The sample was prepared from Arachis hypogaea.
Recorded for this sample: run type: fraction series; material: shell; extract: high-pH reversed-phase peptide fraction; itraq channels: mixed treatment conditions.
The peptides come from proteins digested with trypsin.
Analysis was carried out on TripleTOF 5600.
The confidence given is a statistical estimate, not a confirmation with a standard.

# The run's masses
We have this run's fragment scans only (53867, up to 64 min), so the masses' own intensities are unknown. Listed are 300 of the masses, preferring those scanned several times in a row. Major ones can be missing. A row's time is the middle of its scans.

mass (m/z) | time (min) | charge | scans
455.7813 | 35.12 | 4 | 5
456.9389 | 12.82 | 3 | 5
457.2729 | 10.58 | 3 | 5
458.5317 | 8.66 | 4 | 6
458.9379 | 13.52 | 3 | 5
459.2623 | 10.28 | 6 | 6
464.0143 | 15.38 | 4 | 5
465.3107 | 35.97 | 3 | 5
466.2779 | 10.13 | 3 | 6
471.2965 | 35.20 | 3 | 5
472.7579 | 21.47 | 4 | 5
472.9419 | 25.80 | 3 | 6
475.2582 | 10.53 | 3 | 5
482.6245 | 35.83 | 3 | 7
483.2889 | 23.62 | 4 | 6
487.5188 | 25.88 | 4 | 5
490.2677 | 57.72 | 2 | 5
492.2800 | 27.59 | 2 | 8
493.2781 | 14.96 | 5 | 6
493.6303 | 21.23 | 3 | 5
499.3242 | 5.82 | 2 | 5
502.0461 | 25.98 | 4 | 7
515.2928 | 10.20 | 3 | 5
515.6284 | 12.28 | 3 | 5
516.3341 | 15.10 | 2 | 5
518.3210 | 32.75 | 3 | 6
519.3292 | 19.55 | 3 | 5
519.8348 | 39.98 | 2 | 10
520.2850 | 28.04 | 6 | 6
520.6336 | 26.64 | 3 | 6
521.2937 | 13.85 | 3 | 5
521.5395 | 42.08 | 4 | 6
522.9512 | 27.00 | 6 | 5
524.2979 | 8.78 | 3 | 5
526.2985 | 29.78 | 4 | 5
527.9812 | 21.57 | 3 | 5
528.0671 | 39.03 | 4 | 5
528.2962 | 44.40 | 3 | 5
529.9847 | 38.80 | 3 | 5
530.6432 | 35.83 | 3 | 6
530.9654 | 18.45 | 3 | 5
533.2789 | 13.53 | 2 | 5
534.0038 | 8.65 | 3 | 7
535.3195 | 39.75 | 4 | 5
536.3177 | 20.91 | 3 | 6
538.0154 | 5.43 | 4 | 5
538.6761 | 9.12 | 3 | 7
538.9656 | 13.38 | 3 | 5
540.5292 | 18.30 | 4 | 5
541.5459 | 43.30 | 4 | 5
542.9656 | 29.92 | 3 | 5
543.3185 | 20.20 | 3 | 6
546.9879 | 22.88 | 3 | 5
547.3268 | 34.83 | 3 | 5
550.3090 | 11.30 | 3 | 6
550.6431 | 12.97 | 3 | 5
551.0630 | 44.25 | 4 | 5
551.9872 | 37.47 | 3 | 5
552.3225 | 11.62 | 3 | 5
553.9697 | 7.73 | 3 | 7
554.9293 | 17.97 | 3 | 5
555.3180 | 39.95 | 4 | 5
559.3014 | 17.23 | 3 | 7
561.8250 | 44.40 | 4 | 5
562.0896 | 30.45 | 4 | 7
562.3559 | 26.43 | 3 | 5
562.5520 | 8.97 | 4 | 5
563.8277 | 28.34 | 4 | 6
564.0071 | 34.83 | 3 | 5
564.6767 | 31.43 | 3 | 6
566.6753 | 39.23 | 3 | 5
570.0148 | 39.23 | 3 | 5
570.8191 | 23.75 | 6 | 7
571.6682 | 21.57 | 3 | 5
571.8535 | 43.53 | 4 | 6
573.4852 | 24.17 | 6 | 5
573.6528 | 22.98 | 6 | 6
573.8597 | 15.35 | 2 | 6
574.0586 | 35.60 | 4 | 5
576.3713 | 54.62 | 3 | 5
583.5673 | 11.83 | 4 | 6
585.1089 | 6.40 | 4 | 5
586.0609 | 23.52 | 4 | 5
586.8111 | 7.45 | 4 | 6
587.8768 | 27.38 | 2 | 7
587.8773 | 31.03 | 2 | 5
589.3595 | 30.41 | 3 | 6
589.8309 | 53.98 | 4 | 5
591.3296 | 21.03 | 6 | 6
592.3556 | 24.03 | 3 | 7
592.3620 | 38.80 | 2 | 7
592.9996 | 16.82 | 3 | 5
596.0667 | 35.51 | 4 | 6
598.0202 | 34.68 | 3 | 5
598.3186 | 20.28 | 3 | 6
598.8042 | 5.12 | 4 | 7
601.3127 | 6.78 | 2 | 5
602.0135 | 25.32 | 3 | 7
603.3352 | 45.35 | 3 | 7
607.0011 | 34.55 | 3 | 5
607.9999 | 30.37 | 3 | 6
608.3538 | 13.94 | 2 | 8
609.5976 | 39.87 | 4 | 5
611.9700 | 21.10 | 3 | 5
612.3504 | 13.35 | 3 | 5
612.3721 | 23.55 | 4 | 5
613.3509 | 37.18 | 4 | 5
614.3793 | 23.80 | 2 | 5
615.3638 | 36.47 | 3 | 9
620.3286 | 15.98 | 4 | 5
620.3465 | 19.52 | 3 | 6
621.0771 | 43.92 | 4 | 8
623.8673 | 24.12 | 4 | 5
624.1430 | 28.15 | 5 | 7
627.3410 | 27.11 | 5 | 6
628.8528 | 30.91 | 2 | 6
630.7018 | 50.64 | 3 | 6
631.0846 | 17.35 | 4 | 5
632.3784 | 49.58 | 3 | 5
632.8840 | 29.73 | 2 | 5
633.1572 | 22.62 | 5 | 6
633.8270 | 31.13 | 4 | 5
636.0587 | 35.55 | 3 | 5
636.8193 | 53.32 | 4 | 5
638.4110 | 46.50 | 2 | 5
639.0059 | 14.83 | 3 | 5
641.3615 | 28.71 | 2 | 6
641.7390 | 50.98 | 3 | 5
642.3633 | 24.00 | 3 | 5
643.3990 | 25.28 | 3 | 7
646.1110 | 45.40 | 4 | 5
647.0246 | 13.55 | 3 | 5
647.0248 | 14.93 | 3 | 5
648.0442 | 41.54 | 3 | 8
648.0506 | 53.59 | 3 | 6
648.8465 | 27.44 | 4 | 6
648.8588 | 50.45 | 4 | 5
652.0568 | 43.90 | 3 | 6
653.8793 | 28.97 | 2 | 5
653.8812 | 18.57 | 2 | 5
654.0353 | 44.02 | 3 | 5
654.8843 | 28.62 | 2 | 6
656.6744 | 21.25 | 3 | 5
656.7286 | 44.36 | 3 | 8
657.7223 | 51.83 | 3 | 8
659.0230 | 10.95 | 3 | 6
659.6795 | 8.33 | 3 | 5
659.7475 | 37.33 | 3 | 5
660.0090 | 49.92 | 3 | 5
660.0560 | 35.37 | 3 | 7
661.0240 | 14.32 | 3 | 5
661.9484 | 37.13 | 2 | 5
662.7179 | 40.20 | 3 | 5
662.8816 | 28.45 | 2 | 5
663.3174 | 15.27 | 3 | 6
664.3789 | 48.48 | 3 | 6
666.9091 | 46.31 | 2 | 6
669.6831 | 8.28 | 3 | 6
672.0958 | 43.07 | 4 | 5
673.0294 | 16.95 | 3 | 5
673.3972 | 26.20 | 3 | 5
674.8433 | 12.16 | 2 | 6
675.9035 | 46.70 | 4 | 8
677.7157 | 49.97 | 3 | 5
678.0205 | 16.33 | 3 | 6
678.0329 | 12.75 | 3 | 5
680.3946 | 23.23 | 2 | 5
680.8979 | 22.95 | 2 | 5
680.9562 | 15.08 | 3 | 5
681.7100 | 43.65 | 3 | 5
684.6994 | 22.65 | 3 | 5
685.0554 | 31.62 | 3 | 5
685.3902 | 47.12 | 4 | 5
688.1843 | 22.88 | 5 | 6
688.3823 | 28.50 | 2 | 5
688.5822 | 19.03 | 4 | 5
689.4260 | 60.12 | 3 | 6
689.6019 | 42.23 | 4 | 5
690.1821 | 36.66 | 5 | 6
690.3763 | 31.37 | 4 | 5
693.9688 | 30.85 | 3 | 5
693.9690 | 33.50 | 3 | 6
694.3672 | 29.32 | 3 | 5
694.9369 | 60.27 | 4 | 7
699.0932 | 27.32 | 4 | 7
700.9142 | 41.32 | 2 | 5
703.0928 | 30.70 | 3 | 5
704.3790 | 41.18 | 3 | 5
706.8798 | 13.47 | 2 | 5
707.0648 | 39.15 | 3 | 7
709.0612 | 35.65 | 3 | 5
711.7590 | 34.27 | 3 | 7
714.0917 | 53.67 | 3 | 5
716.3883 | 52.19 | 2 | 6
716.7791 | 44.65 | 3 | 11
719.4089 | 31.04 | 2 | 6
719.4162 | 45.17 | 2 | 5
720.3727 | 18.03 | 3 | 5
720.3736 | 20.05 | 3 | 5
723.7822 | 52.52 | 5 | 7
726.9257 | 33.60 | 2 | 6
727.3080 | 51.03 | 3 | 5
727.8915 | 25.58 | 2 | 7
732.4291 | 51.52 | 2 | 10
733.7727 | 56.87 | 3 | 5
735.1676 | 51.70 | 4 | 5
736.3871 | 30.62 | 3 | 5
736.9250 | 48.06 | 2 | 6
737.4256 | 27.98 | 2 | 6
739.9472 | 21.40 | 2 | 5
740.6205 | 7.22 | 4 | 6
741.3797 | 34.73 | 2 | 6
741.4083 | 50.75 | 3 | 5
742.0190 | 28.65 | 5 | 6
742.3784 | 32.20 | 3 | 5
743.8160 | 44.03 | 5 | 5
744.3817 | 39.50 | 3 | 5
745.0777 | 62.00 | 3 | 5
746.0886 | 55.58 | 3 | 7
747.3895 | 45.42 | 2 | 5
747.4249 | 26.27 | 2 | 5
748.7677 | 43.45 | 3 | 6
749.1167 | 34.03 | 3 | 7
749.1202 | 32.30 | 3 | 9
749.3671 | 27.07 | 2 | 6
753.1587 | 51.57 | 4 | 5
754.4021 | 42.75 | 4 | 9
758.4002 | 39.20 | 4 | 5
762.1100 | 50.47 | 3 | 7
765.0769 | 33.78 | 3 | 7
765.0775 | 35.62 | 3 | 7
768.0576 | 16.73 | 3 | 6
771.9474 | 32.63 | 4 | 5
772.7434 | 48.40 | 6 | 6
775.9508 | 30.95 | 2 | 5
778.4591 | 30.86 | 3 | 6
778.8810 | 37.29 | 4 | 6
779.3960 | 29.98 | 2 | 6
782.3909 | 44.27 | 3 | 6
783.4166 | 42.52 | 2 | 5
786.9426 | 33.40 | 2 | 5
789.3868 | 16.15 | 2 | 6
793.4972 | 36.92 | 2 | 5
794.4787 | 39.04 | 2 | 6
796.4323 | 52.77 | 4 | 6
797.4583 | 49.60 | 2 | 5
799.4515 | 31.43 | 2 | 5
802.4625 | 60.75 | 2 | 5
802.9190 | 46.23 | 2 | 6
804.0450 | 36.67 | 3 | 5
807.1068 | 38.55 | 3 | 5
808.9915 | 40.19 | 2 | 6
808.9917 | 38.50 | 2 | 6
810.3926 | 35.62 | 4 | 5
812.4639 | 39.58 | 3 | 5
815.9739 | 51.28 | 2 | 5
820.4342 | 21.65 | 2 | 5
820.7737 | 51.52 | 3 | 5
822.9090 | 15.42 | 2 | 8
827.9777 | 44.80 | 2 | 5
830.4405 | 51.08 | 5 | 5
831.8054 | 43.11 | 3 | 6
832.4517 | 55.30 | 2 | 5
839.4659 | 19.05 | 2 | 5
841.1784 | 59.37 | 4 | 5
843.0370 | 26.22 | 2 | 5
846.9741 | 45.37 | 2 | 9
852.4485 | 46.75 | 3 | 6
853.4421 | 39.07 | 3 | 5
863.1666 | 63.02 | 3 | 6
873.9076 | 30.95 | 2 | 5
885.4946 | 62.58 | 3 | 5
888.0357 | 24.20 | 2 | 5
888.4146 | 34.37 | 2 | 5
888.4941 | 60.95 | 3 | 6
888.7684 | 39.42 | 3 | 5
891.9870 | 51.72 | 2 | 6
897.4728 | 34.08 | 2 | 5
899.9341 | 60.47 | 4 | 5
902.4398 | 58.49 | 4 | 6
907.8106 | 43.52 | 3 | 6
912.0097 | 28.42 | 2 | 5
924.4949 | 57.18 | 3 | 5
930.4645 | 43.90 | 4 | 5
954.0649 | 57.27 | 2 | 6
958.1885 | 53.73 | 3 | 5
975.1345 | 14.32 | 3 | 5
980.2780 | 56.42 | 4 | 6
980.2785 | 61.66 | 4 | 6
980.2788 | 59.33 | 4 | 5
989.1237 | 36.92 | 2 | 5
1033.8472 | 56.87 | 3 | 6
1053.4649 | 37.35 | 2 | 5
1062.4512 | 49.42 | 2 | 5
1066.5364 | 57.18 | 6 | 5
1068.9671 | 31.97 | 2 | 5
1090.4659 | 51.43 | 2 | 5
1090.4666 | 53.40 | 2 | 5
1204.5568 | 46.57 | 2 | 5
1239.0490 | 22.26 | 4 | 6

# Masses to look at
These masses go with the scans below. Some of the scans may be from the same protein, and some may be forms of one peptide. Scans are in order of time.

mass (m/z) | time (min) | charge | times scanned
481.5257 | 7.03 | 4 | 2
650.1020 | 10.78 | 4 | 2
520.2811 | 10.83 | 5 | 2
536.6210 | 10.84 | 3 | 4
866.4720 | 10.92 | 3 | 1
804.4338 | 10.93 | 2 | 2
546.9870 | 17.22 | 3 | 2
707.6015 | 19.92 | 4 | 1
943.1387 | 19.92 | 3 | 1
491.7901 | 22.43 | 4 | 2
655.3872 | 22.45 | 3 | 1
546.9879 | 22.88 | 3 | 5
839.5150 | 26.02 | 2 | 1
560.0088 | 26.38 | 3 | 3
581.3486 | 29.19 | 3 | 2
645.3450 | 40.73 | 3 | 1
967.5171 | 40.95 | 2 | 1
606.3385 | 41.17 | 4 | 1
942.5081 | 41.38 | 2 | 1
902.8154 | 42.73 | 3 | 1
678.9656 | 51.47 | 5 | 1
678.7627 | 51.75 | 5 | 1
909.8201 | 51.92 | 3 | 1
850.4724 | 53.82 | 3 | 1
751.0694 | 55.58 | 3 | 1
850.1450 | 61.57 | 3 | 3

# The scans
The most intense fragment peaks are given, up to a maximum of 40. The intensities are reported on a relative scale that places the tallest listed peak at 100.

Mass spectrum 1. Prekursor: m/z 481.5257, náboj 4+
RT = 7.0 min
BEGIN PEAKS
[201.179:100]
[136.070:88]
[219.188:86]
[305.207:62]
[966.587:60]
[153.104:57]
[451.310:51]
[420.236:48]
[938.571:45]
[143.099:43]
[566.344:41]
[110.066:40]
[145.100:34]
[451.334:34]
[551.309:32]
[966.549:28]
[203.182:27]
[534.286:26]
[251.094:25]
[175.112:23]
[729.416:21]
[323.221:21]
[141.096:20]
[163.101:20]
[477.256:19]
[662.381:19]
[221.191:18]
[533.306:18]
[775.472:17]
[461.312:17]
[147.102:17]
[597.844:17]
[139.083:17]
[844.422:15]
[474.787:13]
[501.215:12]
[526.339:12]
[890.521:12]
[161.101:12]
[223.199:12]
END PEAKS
Ranked matches:
1. [+304.2054]-DGGK[+304.2054]IDYDK[+304.2054] | 99%
Protein: Tryptophan--tRNA ligase, cytoplasmic (Ahy_B09g095196, A0A444XDK3)
Peak labels:
b4: 966.587
y1: 451.310
b1: 420.236
y2: 566.344
b3: 534.286
y3: 729.416
b2: 477.256
b6 2+: 597.844
y4: 844.422
b4-H2O 2+: 474.787

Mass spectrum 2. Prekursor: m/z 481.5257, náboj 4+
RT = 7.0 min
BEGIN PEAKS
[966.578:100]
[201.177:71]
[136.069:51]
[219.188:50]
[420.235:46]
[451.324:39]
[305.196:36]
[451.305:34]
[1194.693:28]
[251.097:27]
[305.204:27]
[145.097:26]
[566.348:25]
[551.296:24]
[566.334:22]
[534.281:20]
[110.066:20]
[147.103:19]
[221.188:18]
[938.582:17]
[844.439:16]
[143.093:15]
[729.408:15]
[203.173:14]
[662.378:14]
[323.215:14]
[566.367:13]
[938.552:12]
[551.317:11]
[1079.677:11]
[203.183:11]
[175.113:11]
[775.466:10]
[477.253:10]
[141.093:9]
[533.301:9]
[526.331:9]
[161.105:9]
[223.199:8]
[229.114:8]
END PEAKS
Same precursor as scan 1 and at about the same time. Shared peaks include that scan's b1, b2, b3, b4, y2, y3 and y4.
Ranked matches:
1. [+304.2054]-DGGK[+304.2054]IDYDK[+304.2054] | 99%
Protein: Tryptophan--tRNA ligase, cytoplasmic (Ahy_B09g095196, A0A444XDK3)
Peak labels:
b4: 966.578
b1: 420.235
y1: 451.324
b6: 1194.693
y2: 566.348
b3: 534.281
a4: 938.582
y4: 844.439
y3: 729.408
b5: 1079.677
b2: 477.253

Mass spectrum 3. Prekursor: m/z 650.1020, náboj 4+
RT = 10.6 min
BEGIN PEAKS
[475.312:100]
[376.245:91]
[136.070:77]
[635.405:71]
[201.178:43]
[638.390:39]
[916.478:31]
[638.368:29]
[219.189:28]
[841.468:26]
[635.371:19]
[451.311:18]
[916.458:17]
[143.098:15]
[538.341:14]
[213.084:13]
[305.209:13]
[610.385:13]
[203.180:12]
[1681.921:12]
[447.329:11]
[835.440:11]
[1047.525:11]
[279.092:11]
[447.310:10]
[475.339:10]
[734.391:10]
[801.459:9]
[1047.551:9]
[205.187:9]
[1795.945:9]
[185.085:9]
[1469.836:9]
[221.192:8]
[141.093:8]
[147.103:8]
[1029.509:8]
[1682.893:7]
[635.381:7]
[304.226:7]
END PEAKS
Ranked matches:
1. [+304.2054]-AVYYDPDTGK[+304.2054]EDPSK[+304.2054] | 99%
Protein: Ferredoxin--NADP reductase, chloroplastic (Ahy_B04g069861, A0A444ZDS3)
Peak labels:
b2: 475.312
b1: 376.245
y3: 635.405
b3: 638.390
b5: 916.478
y10 2+: 841.468
y1: 451.311
y2: 538.341
a3: 610.385
y10: 1681.921
a2: 447.329
b4: 801.459
y8: 1469.836

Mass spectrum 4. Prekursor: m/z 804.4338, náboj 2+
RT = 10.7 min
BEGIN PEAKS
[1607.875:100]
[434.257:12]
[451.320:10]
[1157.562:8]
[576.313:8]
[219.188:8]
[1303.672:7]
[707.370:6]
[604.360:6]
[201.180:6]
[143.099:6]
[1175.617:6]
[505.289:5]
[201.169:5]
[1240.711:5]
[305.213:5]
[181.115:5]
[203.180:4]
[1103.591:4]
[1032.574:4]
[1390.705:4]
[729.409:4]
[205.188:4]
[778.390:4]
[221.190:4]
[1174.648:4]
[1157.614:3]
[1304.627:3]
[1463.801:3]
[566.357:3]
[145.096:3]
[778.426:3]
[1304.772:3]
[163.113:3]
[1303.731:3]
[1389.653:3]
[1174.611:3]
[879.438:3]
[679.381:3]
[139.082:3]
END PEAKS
Ranked matches:
1. [+304.2054]-EAAMATYDK[+304.2054] | 98%
Protein: Dihydrolipoyl dehydrogenase (Ahy_B01g055422, A0A445AW73)
Peak labels:
b1: 434.257
y1: 451.320
b8: 1157.562
b4: 707.370
b2: 505.289
cleaved tag: 305.213
y7: 1103.591
y3: 729.409
y8: 1174.611
a4: 679.381

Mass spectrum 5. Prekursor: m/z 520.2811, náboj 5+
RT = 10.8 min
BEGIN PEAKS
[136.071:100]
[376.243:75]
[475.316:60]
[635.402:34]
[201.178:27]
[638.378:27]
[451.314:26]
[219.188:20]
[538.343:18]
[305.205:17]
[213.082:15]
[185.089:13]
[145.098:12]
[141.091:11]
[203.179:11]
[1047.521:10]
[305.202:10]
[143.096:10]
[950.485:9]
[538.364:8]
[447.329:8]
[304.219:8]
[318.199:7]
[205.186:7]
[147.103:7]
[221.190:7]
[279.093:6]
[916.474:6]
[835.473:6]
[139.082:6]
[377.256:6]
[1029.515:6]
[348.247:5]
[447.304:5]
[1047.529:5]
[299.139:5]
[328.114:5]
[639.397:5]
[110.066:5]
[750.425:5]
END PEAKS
The same neutral mass as scan 3, in a different charge state and at about the same time. Recurring here: that scan's b1, b2, b3, b5, y1, y2 and y3.
Ranked matches:
1. [+304.2054]-AVYYDPDTGK[+304.2054]EDPSK[+304.2054] | 99%
Protein: Ferredoxin--NADP reductase, chloroplastic (Ahy_B04g069861, A0A444ZDS3)
Peak labels:
b1: 376.243
b2: 475.316
y3: 635.402
b3: 638.378
y1: 451.314
y2: 538.343
a2: 447.329
y3 2+: 318.199
internal-YD: 279.093
b5: 916.474
a1: 348.247
internal-DPD: 328.114
y4: 750.425

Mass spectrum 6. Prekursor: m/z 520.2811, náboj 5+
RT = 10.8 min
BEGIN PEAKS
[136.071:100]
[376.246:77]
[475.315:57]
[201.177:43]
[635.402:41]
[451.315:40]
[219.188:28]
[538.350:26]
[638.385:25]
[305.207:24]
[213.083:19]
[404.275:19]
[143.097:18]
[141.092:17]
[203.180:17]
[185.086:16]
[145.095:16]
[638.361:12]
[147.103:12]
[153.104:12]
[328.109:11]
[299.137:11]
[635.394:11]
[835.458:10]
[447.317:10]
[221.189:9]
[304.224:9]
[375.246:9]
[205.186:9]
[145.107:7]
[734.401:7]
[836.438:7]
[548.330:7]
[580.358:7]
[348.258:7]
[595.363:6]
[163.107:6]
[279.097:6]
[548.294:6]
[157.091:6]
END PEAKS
Same precursor as scan 5 and at about the same time. The peaks in common include scan 5's b1, b2, b3, y1, y2 and y3.
Ranked matches:
1. [+304.2054]-AVYYDPDTGK[+304.2054]EDPSK[+304.2054] | 90%
Protein: Ferredoxin--NADP reductase, chloroplastic (Ahy_B04g069861, A0A444ZDS3)
Peak labels:
b1: 376.246
b2: 475.315
y3: 635.402
y1: 451.315
y2: 538.350
b3: 638.385
a2: 447.317
a1: 348.258

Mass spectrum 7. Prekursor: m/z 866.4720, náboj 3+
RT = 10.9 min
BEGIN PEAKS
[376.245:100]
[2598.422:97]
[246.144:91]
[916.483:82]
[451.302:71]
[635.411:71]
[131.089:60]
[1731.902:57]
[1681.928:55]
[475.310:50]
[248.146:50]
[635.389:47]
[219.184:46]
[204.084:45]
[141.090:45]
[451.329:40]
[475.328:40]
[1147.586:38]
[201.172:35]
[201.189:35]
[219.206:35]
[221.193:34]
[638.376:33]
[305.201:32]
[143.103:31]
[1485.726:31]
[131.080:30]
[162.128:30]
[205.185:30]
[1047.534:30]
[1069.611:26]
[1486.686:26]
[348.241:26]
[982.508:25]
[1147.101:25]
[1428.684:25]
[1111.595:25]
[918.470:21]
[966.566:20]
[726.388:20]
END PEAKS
The same neutral mass as scan 3, at another charge and at about the same time. Shared peaks include scan 3's b1, b2, b3, b5, y3 and y10.
Ranked matches:
1. [+304.2054]-AVYYDPDTGK[+304.2054]EDPSK[+304.2054] | 90%
Protein: Ferredoxin--NADP reductase, chloroplastic (Ahy_B04g069861, A0A444ZDS3)
Peak labels:
b1: 376.245
b5: 916.483
y3: 635.411
y10: 1681.928
b2: 475.310
b3: 638.376
y14 2+: 1111.595

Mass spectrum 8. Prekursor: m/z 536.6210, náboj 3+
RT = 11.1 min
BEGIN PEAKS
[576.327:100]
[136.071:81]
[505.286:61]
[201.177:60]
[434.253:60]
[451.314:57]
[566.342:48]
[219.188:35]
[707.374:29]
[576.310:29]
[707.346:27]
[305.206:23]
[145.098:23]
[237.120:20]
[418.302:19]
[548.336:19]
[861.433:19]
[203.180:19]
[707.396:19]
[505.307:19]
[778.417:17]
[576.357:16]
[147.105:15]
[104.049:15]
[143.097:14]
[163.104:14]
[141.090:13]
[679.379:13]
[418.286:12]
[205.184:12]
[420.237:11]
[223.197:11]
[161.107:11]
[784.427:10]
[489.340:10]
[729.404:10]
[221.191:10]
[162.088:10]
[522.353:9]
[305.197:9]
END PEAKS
The same neutral mass as scan 4, at another charge and at about the same time. Shared peaks include scan 4's b1, b2, b4, y1 and y3.
Ranked matches:
1. [+304.2054]-EAAMATYDK[+304.2054] | 99%
Protein: Dihydrolipoyl dehydrogenase (Ahy_B01g055422, A0A445AW73)
Peak labels:
b3: 576.327
b2: 505.286
b1: 434.253
y1: 451.314
y2: 566.342
b4: 707.374
a3: 548.336
b6-H2O: 861.433
y3: 729.404

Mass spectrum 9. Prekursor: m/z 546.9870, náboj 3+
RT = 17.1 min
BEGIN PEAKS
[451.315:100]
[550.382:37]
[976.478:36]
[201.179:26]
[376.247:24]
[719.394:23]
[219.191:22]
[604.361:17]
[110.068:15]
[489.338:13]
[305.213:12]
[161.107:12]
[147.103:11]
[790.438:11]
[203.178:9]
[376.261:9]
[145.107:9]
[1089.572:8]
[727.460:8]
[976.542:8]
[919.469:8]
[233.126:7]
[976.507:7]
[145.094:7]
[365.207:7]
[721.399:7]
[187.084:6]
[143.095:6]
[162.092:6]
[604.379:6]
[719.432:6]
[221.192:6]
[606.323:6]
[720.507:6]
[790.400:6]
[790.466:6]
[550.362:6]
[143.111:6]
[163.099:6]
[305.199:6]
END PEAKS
Ranked matches:
1. [+304.2054]-AIDN[+0.9840]AEGLVK[+304.2054] | 99%
Protein: Dihydrolipoyl dehydrogenase (Ahy_B01g055422, A0A445AW73)
Peak labels:
y1: 451.315
y2: 550.382
b7: 976.478
b1: 376.247
b4: 719.394
b3: 604.361
b2: 489.338
cleaved tag: 305.213
b5: 790.438
b8: 1089.572
b6: 919.469

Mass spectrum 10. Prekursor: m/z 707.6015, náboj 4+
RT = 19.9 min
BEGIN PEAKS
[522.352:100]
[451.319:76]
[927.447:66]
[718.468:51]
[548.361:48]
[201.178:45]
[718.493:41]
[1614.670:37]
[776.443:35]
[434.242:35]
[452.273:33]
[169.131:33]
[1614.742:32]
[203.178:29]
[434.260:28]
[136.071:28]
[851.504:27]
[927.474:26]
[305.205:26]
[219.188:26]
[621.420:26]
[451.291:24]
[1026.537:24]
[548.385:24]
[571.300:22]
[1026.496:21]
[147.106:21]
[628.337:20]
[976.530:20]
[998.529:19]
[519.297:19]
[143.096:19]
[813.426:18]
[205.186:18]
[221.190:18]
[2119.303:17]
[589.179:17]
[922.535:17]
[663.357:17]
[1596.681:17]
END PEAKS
Ranked matches:
1. [+304.2054]-EHGGQNVNN[+0.9840]EDDFFSNPVAK[+304.2054] | 40%
2. [+304.2054]-EHGGQNVN[+0.9840]NEDDFFSNPVAK[+304.2054] | 30%
3. [+304.2054]-EHGGQNVNNEDDFFSNPVAK[+304.2054] selected as M+1 | 10%
4. [+304.2054]-EHGGQNVNNEDDFFSN[+0.9840]PVAK[+304.2054] | 10%
Protein: mannan endo-1,4-beta-mannosidase (Ahy_A06g027237, A0A445CN38)
Peak labels, taking the likeliest candidate:
y2: 522.352
y1: 451.319
b6: 927.447
y4: 718.468
b12: 1614.670
b1: 434.260
y3: 621.420
b7: 1026.537
b3: 628.337
a7: 998.529
b5: 813.426
b12-H2O: 1596.681

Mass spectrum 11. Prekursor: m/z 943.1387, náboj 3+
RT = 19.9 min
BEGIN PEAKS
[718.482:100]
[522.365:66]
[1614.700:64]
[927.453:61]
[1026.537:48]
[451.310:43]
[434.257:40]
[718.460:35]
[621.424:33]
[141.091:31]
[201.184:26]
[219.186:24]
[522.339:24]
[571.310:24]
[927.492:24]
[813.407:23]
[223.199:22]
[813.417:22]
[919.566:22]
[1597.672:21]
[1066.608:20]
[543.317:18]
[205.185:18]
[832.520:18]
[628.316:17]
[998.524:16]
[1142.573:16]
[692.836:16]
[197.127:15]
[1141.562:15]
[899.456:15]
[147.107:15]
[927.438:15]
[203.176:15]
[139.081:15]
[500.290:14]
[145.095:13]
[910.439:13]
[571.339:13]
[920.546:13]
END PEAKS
Ranked matches:
1. [+304.2054]-EHGGQNVN[+0.9840]NEDDFFSNPVAK[+304.2054] | 75%
2. [+304.2054]-EHGGQNVNN[+0.9840]EDDFFSNPVAK[+304.2054] | 20%
Protein: mannan endo-1,4-beta-mannosidase (Ahy_A06g027237, A0A445CN38)
Peak labels, taking the likeliest candidate:
y4: 718.482
y2: 522.365
b12: 1614.700
b6: 927.453
b7: 1026.537
y1: 451.310
b1: 434.257
y3: 621.424
b2: 571.310
b5: 813.417
y6: 919.566
b12-NH3: 1597.672
y7: 1066.608
a2: 543.317
y5: 832.520
b8 isotope: 1142.573
b10 2+: 692.836
internal-PV: 197.127
b8: 1141.562
b6-NH3: 910.439

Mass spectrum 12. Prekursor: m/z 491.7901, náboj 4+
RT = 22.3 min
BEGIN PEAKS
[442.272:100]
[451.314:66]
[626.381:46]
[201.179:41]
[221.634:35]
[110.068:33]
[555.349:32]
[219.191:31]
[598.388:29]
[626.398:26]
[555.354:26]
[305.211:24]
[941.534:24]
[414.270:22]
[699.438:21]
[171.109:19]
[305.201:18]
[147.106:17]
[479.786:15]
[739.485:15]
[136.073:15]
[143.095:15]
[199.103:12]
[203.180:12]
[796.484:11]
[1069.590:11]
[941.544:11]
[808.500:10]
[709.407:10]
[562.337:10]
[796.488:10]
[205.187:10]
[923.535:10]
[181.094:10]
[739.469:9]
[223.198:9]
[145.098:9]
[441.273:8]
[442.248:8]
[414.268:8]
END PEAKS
Ranked matches:
1. [+304.2054]-HLALSDQVPTFK[+304.2054] | 99%
Protein: Uncharacterized protein (Ahy_A05g023619, A0A445D4A2)
Peak labels:
b1: 442.272
y1: 451.314
y2: 598.388
b3: 626.398
b2: 555.354
cleaved tag: 305.211
b6: 941.534
a1: 414.270
y3: 699.438
b4: 739.485
b7: 1069.590
b5-H2O: 808.500
y4: 796.488
b6-H2O: 923.535

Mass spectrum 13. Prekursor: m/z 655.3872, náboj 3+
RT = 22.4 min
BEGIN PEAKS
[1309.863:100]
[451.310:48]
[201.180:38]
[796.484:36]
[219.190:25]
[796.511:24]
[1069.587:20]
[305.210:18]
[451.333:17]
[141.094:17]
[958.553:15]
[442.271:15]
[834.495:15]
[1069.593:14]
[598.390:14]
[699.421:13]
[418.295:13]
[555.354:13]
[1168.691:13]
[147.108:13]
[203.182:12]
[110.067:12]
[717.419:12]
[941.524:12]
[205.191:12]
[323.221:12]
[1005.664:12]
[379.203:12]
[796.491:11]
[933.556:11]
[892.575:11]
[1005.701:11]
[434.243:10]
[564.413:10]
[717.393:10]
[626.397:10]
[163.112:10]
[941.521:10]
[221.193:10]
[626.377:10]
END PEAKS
The same neutral mass as scan 12, at another charge and at about the same time. Shared peaks include scan 12's b1, b2, b3, b6, b7, y1, y2 and y4.
Ranked matches:
1. [+304.2054]-HLALSDQVPTFK[+304.2054] | 99%
Protein: Uncharacterized protein (Ahy_A05g023619, A0A445D4A2)
Peak labels:
y1: 451.310
y4: 796.484
cleaved tag: 305.210
b1: 442.271
b7: 1069.593
y2: 598.390
y3: 699.421
b2: 555.354
b6: 941.524
b3: 626.397

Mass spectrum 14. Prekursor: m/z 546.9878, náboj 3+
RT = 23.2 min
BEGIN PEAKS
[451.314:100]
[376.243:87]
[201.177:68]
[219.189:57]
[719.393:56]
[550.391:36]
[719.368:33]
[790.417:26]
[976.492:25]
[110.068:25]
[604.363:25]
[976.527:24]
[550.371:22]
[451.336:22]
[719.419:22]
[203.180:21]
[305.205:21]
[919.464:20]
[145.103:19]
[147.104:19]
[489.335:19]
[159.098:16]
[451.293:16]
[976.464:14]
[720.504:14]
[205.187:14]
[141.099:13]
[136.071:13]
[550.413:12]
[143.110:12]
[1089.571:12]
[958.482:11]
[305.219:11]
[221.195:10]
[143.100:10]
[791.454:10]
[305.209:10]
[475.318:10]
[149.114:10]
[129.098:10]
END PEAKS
Same precursor as scan 9, but 6 min later. Shared peaks include that scan's b2, b3, b4, b6, b7, b8, y1 and y2.
Ranked matches:
1. [+304.2054]-AIDN[+0.9840]AEGLVK[+304.2054] | 99%
Protein: Dihydrolipoyl dehydrogenase (Ahy_B01g055422, A0A445AW73)
Peak labels:
y1: 451.314
b1: 376.243
b4: 719.393
y2: 550.391
b5: 790.417
b7: 976.492
b3: 604.363
b6: 919.464
b2: 489.335
y4: 720.504
b8: 1089.571
b7-H2O: 958.482

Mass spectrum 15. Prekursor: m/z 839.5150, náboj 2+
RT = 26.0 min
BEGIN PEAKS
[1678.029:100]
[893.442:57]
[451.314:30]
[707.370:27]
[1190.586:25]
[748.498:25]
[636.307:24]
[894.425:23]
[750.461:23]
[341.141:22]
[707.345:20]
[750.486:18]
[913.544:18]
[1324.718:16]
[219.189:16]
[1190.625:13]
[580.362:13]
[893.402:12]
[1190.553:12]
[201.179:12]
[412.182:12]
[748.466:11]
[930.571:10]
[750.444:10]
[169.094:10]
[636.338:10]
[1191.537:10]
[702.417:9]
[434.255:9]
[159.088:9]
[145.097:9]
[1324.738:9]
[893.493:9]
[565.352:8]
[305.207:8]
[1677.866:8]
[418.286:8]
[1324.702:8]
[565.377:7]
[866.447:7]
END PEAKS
Ranked matches:
1. [+304.2054]-LFHIDPSIK[+304.2054] | 90%
Protein: Protein disulfide-isomerase (Ahy_B08g094091, A0A444Y833)
Peak labels:
y1: 451.314
y4: 748.498
b3: 702.417

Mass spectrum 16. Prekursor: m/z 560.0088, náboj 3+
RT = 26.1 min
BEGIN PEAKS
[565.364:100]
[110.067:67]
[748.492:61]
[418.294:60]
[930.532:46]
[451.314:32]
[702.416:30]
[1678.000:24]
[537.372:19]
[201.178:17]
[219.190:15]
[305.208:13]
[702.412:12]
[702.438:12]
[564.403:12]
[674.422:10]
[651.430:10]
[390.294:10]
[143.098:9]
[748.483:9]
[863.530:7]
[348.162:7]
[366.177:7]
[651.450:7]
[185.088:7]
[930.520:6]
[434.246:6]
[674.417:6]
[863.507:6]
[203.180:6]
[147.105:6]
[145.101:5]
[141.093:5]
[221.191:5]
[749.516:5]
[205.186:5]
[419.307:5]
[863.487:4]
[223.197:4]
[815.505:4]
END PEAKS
Same neutral mass as scan 15, in a different charge state and at about the same time. The peaks in common include scan 15's b3, y1 and y4.
Ranked matches:
1. [+304.2054]-LFHIDPSIK[+304.2054] | 99%
Protein: Protein disulfide-isomerase (Ahy_B08g094091, A0A444Y833)
Peak labels:
b2: 565.364
b1: 418.294
b5: 930.532
y1: 451.314
b3: 702.416
precursor: 1678.000
a2: 537.372
cleaved tag: 305.208
y2: 564.403
a3: 674.422
y3: 651.430
a1: 390.294
y4: 748.483
internal-HID: 366.177
y5: 863.507
b4: 815.505

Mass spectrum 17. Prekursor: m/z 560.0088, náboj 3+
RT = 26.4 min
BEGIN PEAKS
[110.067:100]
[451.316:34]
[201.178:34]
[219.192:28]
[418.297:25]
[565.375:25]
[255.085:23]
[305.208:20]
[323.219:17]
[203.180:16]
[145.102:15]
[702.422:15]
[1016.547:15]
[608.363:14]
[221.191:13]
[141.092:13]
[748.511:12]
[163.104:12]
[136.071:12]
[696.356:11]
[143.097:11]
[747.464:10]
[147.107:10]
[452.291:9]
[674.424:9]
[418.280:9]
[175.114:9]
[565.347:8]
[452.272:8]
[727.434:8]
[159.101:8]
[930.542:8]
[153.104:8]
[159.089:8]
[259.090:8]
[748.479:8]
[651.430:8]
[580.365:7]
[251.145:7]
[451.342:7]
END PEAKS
The same precursor as scan 16 and at about the same time. The peaks in common include scan 16's b1, b2, b3, b5, y1, y3 and y4.
Ranked matches:
1. [+304.2054]-LFHIDPSIK[+304.2054] | 99%
Protein: Protein disulfide-isomerase (Ahy_B08g094091, A0A444Y833)
Peak labels:
y1: 451.316
b1: 418.297
b2: 565.375
b3: 702.422
a3: 674.424
b5: 930.542
y4: 748.479
y3: 651.430

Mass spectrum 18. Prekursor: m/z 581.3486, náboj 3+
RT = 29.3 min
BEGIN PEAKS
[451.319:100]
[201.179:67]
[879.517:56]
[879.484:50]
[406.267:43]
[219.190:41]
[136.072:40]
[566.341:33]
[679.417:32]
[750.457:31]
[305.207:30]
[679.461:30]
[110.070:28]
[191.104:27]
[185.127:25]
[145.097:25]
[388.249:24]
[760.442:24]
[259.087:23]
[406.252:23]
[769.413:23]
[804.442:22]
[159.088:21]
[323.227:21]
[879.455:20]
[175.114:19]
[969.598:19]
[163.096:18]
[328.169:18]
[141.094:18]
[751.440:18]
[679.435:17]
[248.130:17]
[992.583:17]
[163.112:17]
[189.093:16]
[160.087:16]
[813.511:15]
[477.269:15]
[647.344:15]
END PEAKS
Ranked matches:
1. [+304.2054]-TPFTAGLALDK[+304.2054] | 99%
Protein: Dihydrolipoyl dehydrogenase (Ahy_B01g055422, A0A445AW73)
Peak labels:
y1: 451.319
b6: 879.484
b1: 406.267
y2: 566.341
y4: 750.457
b5-H2O: 804.442
b4: 751.440
y3: 679.435
b7: 992.583

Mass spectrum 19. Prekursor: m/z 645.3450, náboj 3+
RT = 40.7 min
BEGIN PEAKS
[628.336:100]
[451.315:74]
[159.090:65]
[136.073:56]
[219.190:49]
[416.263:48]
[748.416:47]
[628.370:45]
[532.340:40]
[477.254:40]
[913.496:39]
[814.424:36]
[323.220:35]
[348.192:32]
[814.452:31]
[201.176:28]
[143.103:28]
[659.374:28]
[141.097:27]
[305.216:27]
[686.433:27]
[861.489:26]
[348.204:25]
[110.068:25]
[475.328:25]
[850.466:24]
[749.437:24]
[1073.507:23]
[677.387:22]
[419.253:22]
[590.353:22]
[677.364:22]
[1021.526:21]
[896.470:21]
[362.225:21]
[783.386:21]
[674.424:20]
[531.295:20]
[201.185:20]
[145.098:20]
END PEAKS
Ranked matches:
1. [+304.2054]-GDLSALC[+57.0215]VWPDQIR | 99%
Protein: Aspergillus nuclease S1 (Ahy_B03g063310, A0A444ZXD9)
Peak labels:
y5: 628.336
W immonium: 159.090
y3: 416.263
b5: 748.416
b2: 477.254
y7: 913.496
y6: 814.424
b4-H2O: 659.374
cleaved tag: 305.216
b6: 861.489
y8: 1073.507
b4: 677.387
b3: 590.353
b7: 1021.526
y7-NH3: 896.470
y4: 531.295

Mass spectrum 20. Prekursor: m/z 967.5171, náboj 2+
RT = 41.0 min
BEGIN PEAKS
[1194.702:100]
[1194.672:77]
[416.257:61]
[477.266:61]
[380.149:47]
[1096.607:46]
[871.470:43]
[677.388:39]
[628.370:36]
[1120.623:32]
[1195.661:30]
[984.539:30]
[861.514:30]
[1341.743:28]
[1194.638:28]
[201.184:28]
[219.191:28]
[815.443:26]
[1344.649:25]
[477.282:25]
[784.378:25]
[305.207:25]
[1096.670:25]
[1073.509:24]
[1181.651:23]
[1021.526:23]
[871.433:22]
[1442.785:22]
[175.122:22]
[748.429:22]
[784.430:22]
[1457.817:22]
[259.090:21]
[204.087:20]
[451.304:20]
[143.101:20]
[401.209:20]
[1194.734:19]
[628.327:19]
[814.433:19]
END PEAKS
Same neutral mass as scan 19, at another charge and at about the same time. Recurring here: scan 19's b2, b4, b5, b7, y3, y6 and y8.
Ranked matches:
1. [+304.2054]-GDLSALC[+57.0215]VWPDQIR | 99%
Protein: Aspergillus nuclease S1 (Ahy_B03g063310, A0A444ZXD9)
Peak labels:
y3: 416.257
b2: 477.266
b4: 677.388
b8: 1120.623
b6: 861.514
y11: 1344.649
y8: 1073.509
b7: 1021.526
y1: 175.122
b5: 748.429
y6: 814.433

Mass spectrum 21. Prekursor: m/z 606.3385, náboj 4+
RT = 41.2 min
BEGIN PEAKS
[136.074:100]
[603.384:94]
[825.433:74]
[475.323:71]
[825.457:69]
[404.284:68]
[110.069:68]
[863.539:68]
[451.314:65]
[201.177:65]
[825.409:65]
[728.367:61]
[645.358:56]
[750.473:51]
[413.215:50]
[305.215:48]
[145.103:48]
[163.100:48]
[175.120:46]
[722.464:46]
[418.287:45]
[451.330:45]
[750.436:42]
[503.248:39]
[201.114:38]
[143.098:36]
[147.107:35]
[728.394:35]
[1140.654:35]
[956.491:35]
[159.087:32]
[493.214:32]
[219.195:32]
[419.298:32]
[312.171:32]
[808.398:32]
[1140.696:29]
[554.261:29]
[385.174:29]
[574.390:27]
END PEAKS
Ranked matches:
1. [+304.2054]-VAVQLNDTHPTLAIPELMR | 90%
Protein: Alpha-1,4 glucan phosphorylase (Ahy_B01g051884, A0A445AN05)
Peak labels:
b2: 475.323
b1: 404.284
cleaved tag: 305.215
y1: 175.120
y10: 1140.654
b3: 574.390

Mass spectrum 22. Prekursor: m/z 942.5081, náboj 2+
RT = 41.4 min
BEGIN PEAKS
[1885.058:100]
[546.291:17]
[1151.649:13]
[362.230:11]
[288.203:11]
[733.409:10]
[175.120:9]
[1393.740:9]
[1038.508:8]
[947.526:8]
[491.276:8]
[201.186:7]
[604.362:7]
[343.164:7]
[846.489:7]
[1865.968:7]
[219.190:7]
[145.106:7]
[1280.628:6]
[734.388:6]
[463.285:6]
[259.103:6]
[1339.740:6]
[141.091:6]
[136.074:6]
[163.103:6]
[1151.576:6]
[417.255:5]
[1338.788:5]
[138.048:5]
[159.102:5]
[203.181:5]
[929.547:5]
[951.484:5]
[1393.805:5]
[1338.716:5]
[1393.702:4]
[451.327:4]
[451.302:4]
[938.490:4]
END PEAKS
Ranked matches:
1. [+304.2054]-GELEITYLDEELR | 99%
Protein: Plastid lipid-associated protein/fibrillin conserved domain-containing protein (Ahy_B10g101384, A0A444WZE0)
Peak labels:
y4: 546.291
b1: 362.230
y2: 288.203
b4: 733.409
y1: 175.120
y11: 1393.740
y8: 1038.508
b6: 947.526
b2: 491.276
b3: 604.362
b5: 846.489
y10: 1280.628
a2: 463.285
Y immonium: 136.074
y9: 1151.576
b9: 1338.716

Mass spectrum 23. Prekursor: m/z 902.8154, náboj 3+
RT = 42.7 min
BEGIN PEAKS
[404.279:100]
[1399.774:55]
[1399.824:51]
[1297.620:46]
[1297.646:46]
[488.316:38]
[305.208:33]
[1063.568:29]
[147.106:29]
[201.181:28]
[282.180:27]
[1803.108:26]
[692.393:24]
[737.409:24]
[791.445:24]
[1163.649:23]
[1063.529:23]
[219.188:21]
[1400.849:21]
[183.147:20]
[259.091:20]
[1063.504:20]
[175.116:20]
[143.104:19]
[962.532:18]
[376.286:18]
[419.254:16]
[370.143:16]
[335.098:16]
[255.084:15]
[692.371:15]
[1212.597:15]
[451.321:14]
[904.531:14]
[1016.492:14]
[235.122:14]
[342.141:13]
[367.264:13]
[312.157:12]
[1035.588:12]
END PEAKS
Ranked matches:
1. [+304.2054]-GTQTVLMQPFSPVVIAADENER | 90%
Protein: Raptor N-terminal CASPase-like domain-containing protein (Ahy_A04g018894, A0A445DEY9)
Peak labels:
cleaved tag: 305.208
b4: 692.393
b5: 791.445
b8: 1163.649
y1: 175.116
y11: 1212.597
b6: 904.531
y9: 1016.492
b7: 1035.588

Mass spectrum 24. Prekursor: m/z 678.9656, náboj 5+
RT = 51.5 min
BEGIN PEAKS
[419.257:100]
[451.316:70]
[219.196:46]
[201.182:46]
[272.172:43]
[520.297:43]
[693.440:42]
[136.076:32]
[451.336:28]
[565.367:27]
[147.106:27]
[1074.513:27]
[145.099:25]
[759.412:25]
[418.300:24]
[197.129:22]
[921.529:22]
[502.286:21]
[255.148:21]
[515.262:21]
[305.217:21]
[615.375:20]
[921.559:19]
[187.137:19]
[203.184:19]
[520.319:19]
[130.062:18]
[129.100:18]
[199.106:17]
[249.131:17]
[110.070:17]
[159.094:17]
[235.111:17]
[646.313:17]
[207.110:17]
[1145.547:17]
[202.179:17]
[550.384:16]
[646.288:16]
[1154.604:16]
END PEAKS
Ranked matches:
1. [+304.2054]-NTITGVAYK[+304.2054]DDPTIFAWELMNEPR selected as M+1 | 90%
Protein: mannan endo-1,4-beta-mannosidase (Ahy_A06g027237, A0A445CN38)
Peak labels:
b1: 419.257
y2: 272.172
b2: 520.297
Y immonium: 136.076
y8: 1074.513
b2-H2O: 502.286
y2-NH3: 255.148
y4: 515.262
b3-H2O: 615.375
y4-H2O 2+: 249.131
W immonium: 159.094
y9: 1145.547
y5: 646.288

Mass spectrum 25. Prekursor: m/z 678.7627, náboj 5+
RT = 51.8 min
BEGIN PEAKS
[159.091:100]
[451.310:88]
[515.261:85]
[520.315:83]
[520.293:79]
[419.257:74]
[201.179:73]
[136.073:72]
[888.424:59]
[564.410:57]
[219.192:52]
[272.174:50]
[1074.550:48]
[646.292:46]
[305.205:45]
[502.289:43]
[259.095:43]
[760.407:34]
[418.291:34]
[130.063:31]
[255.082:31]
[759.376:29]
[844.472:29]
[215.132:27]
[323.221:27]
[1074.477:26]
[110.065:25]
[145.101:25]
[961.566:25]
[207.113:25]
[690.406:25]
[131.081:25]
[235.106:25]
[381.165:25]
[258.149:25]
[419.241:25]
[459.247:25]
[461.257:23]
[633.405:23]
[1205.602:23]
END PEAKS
Ranked matches:
1. [+304.2054]-NTITGVAYK[+304.2054]DDPTIFAWELMNEPR | 90%
Protein: mannan endo-1,4-beta-mannosidase (Ahy_A06g027237, A0A445CN38)
Peak labels:
W immonium: 159.091
y4: 515.261
b2: 520.293
b1: 419.257
Y immonium: 136.073
y7: 888.424
y2: 272.174
y5: 646.292
b2-H2O: 502.289
y6: 759.376
b7: 961.566

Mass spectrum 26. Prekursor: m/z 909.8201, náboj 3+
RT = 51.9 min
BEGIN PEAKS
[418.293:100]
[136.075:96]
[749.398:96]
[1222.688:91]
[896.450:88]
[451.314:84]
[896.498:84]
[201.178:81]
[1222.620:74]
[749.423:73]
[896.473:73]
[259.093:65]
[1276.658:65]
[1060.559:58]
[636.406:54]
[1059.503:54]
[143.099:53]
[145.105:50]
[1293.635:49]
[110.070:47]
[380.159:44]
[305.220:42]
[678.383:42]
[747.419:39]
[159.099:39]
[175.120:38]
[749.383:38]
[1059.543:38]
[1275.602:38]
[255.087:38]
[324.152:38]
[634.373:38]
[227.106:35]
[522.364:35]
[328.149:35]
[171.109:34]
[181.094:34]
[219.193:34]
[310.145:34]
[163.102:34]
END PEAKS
Ranked matches:
1. [+304.2054]-LSEDFYFSVLPTEMQNAK[+304.2054] | 99%
Protein: Guanine nucleotide exchange factor SPIKE 1 (Ahy_B05g076306, A0A444Z331)
Peak labels:
b1: 418.293
Y immonium: 136.075
b4: 749.398
y1: 451.314
y8: 1222.620
b5: 896.473
y3: 636.406
b8: 1293.635
y4-NH3: 747.419
b6: 1059.543
b8-H2O: 1275.602
b3: 634.373
y2: 522.364
internal-PTE: 328.149

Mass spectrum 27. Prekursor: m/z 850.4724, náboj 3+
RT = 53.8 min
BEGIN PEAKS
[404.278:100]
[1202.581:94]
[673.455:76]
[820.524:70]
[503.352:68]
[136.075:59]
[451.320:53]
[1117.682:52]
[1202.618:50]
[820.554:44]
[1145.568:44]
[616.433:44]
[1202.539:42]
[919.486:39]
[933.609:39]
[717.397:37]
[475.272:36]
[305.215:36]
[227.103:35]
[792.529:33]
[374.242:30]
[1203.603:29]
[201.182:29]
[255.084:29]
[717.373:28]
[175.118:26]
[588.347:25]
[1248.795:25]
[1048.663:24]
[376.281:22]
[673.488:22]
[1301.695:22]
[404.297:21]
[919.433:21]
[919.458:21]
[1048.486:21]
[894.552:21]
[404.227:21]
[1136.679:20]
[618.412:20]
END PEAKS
Ranked matches:
1. [+304.2054]-VVLGFLNSLVGPESDELAAASR selected as M+1 | 75%
2. [+304.2054]-VVLGFLN[+0.9840]SLVGPESDELAAASR | 15%
Protein: Protein disulfide-isomerase (Ahy_B08g094091, A0A444Y833)
Peak labels, taking the likeliest candidate:
b1: 404.278
y12: 1202.581
b4: 673.455
b5: 820.524
b2: 503.352
b3: 616.433
b6: 933.609
y7: 717.397
cleaved tag: 305.215
internal-PE: 227.103
a5: 792.529
y1: 175.118
y6: 588.347
a1: 376.281
y9: 919.458
y10: 1048.486
y4: 404.227

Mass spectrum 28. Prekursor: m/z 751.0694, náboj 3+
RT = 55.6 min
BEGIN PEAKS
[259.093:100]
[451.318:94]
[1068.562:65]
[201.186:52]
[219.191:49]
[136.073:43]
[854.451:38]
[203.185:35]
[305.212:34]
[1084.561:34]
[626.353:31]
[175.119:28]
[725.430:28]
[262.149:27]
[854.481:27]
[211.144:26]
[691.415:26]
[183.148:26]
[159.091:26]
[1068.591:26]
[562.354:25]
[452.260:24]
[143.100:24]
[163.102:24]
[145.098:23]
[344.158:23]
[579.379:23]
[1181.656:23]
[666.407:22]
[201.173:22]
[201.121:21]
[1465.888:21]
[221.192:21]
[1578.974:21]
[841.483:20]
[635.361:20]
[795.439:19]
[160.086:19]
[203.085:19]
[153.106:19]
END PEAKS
Ranked matches:
1. [+304.2054]-FSSVEVDLAAM[+15.9949]MAQK[+304.2054] | 55%
2. [+304.2054]-FSSVEVDLAAMM[+15.9949]AQK[+304.2054] | 35%
Protein: Dihydrolipoyl dehydrogenase (Ahy_B01g055422, A0A445AW73)
Peak labels, taking the likeliest candidate:
y1: 451.318
b7: 1068.562
b5: 854.451
b3: 626.353
b4: 725.430
y2-NH3: 562.354
y2: 579.379
b8: 1181.656

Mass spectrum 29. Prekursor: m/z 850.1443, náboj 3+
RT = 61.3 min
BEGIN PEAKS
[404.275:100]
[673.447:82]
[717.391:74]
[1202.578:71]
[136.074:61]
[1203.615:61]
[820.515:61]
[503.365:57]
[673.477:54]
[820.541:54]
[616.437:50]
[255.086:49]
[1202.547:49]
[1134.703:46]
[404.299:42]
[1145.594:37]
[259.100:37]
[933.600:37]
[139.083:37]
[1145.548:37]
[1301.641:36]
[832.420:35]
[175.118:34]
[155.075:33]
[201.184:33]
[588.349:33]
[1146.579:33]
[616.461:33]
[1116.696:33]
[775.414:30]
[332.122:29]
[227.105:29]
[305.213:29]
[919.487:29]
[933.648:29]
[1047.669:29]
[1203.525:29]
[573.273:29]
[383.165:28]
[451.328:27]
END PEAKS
Ranked matches:
1. [+304.2054]-VVLGFLNSLVGPESDELAAASR | 99%
Protein: Protein disulfide-isomerase (Ahy_B08g094091, A0A444Y833)
Peak labels:
b1: 404.275
b4: 673.447
y7: 717.391
y12: 1202.578
b5: 820.515
b3: 616.437
b8: 1134.703
b6: 933.600
y11: 1145.548
y13: 1301.641
y8: 832.420
y1: 175.118
y6: 588.349
internal-PE: 227.105
cleaved tag: 305.213
b7: 1047.669
y11 2+: 573.273

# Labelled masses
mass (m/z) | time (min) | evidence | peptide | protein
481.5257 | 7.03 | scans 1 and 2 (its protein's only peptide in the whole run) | [+304.2054]-DGGK[+304.2054]IDYDK[+304.2054] | Tryptophan--tRNA ligase, cytoplasmic (A0A444XDK3) (rests on one peptide)
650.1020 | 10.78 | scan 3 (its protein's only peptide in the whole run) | [+304.2054]-AVYYDPDTGK[+304.2054]EDPSK[+304.2054] | Ferredoxin--NADP reductase, chloroplastic (A0A444ZDS3) (rests on one peptide)
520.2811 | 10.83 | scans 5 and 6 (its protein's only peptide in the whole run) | [+304.2054]-AVYYDPDTGK[+304.2054]EDPSK[+304.2054] | Ferredoxin--NADP reductase, chloroplastic (A0A444ZDS3) (rests on one peptide)
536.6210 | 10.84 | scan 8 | [+304.2054]-EAAMATYDK[+304.2054] | Dihydrolipoyl dehydrogenase (A0A445AW73)
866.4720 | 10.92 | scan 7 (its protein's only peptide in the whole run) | [+304.2054]-AVYYDPDTGK[+304.2054]EDPSK[+304.2054] | Ferredoxin--NADP reductase, chloroplastic (A0A444ZDS3) (rests on one peptide)
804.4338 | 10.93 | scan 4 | [+304.2054]-EAAMATYDK[+304.2054] | Dihydrolipoyl dehydrogenase (A0A445AW73)
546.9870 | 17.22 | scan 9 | [+304.2054]-AIDN[+0.9840]AEGLVK[+304.2054] | Dihydrolipoyl dehydrogenase (A0A445AW73)
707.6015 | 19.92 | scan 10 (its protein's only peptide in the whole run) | [+304.2054]-EHGGQNVNN[+0.9840]EDDFFSNPVAK[+304.2054] (modification uncertain) | mannan endo-1,4-beta-mannosidase (A0A445CN38) (rests on one peptide)
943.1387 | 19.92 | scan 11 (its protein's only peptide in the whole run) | [+304.2054]-EHGGQNVN[+0.9840]NEDDFFSNPVAK[+304.2054] (site uncertain) | mannan endo-1,4-beta-mannosidase (A0A445CN38) (rests on one peptide)
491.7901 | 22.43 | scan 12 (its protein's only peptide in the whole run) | [+304.2054]-HLALSDQVPTFK[+304.2054] | Uncharacterized protein (A0A445D4A2) (rests on one peptide)
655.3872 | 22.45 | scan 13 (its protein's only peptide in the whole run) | [+304.2054]-HLALSDQVPTFK[+304.2054] | Uncharacterized protein (A0A445D4A2) (rests on one peptide)
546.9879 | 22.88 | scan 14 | [+304.2054]-AIDN[+0.9840]AEGLVK[+304.2054] | Dihydrolipoyl dehydrogenase (A0A445AW73)
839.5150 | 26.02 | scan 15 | [+304.2054]-LFHIDPSIK[+304.2054] | Protein disulfide-isomerase (A0A444Y833)
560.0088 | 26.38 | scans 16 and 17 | [+304.2054]-LFHIDPSIK[+304.2054] | Protein disulfide-isomerase (A0A444Y833)
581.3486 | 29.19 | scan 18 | [+304.2054]-TPFTAGLALDK[+304.2054] | Dihydrolipoyl dehydrogenase (A0A445AW73)
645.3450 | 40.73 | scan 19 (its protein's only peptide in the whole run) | [+304.2054]-GDLSALC[+57.0215]VWPDQIR | Aspergillus nuclease S1 (A0A444ZXD9) (rests on one peptide)
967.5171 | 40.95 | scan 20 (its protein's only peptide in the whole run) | [+304.2054]-GDLSALC[+57.0215]VWPDQIR | Aspergillus nuclease S1 (A0A444ZXD9) (rests on one peptide)
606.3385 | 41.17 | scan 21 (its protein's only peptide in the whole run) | [+304.2054]-VAVQLNDTHPTLAIPELMR | Alpha-1,4 glucan phosphorylase (A0A445AN05) (rests on one peptide)
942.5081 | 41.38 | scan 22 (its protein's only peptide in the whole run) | [+304.2054]-GELEITYLDEELR | Plastid lipid-associated protein/fibrillin conserved domain-containing protein (A0A444WZE0) (rests on one peptide)
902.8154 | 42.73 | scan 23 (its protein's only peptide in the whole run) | [+304.2054]-GTQTVLMQPFSPVVIAADENER | Raptor N-terminal CASPase-like domain-containing protein (A0A445DEY9) (rests on one peptide)
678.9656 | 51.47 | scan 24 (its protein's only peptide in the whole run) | [+304.2054]-NTITGVAYK[+304.2054]DDPTIFAWELMNEPR selected as M+1 | mannan endo-1,4-beta-mannosidase (A0A445CN38) (rests on one peptide)
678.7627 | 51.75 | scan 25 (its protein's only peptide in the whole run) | [+304.2054]-NTITGVAYK[+304.2054]DDPTIFAWELMNEPR | mannan endo-1,4-beta-mannosidase (A0A445CN38) (rests on one peptide)
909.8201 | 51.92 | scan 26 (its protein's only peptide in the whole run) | [+304.2054]-LSEDFYFSVLPTEMQNAK[+304.2054] | Guanine nucleotide exchange factor SPIKE 1 (A0A444Z331) (rests on one peptide)
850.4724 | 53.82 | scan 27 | [+304.2054]-VVLGFLNSLVGPESDELAAASR selected as M+1 (uncertain) | Protein disulfide-isomerase (A0A444Y833)
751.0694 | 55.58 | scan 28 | [+304.2054]-FSSVEVDLAAM[+15.9949]MAQK[+304.2054] (site uncertain) | Dihydrolipoyl dehydrogenase (A0A445AW73)
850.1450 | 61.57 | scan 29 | [+304.2054]-VVLGFLNSLVGPESDELAAASR | Protein disulfide-isomerase (A0A444Y833)

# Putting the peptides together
- Scans 4, 8, 9, 14, 18 and 28: 4 peptides of Dihydrolipoyl dehydrogenase (Ahy_B01g055422, A0A445AW73). These scans cover residues 116-130, 317-327, 432-441 and 497-505 of its 509 residues.
- Scans 10, 11, 24 and 25: 2 peptides of mannan endo-1,4-beta-mannosidase (Ahy_A06g027237, A0A445CN38). These scans cover residues 165-184 and 205-228 of its 422 residues.
- Scans 15, 16, 17, 27 and 29: 2 peptides of Protein disulfide-isomerase (Ahy_B08g094091, A0A444Y833). These scans cover residues 224-245 and 263-271 of its 586 residues.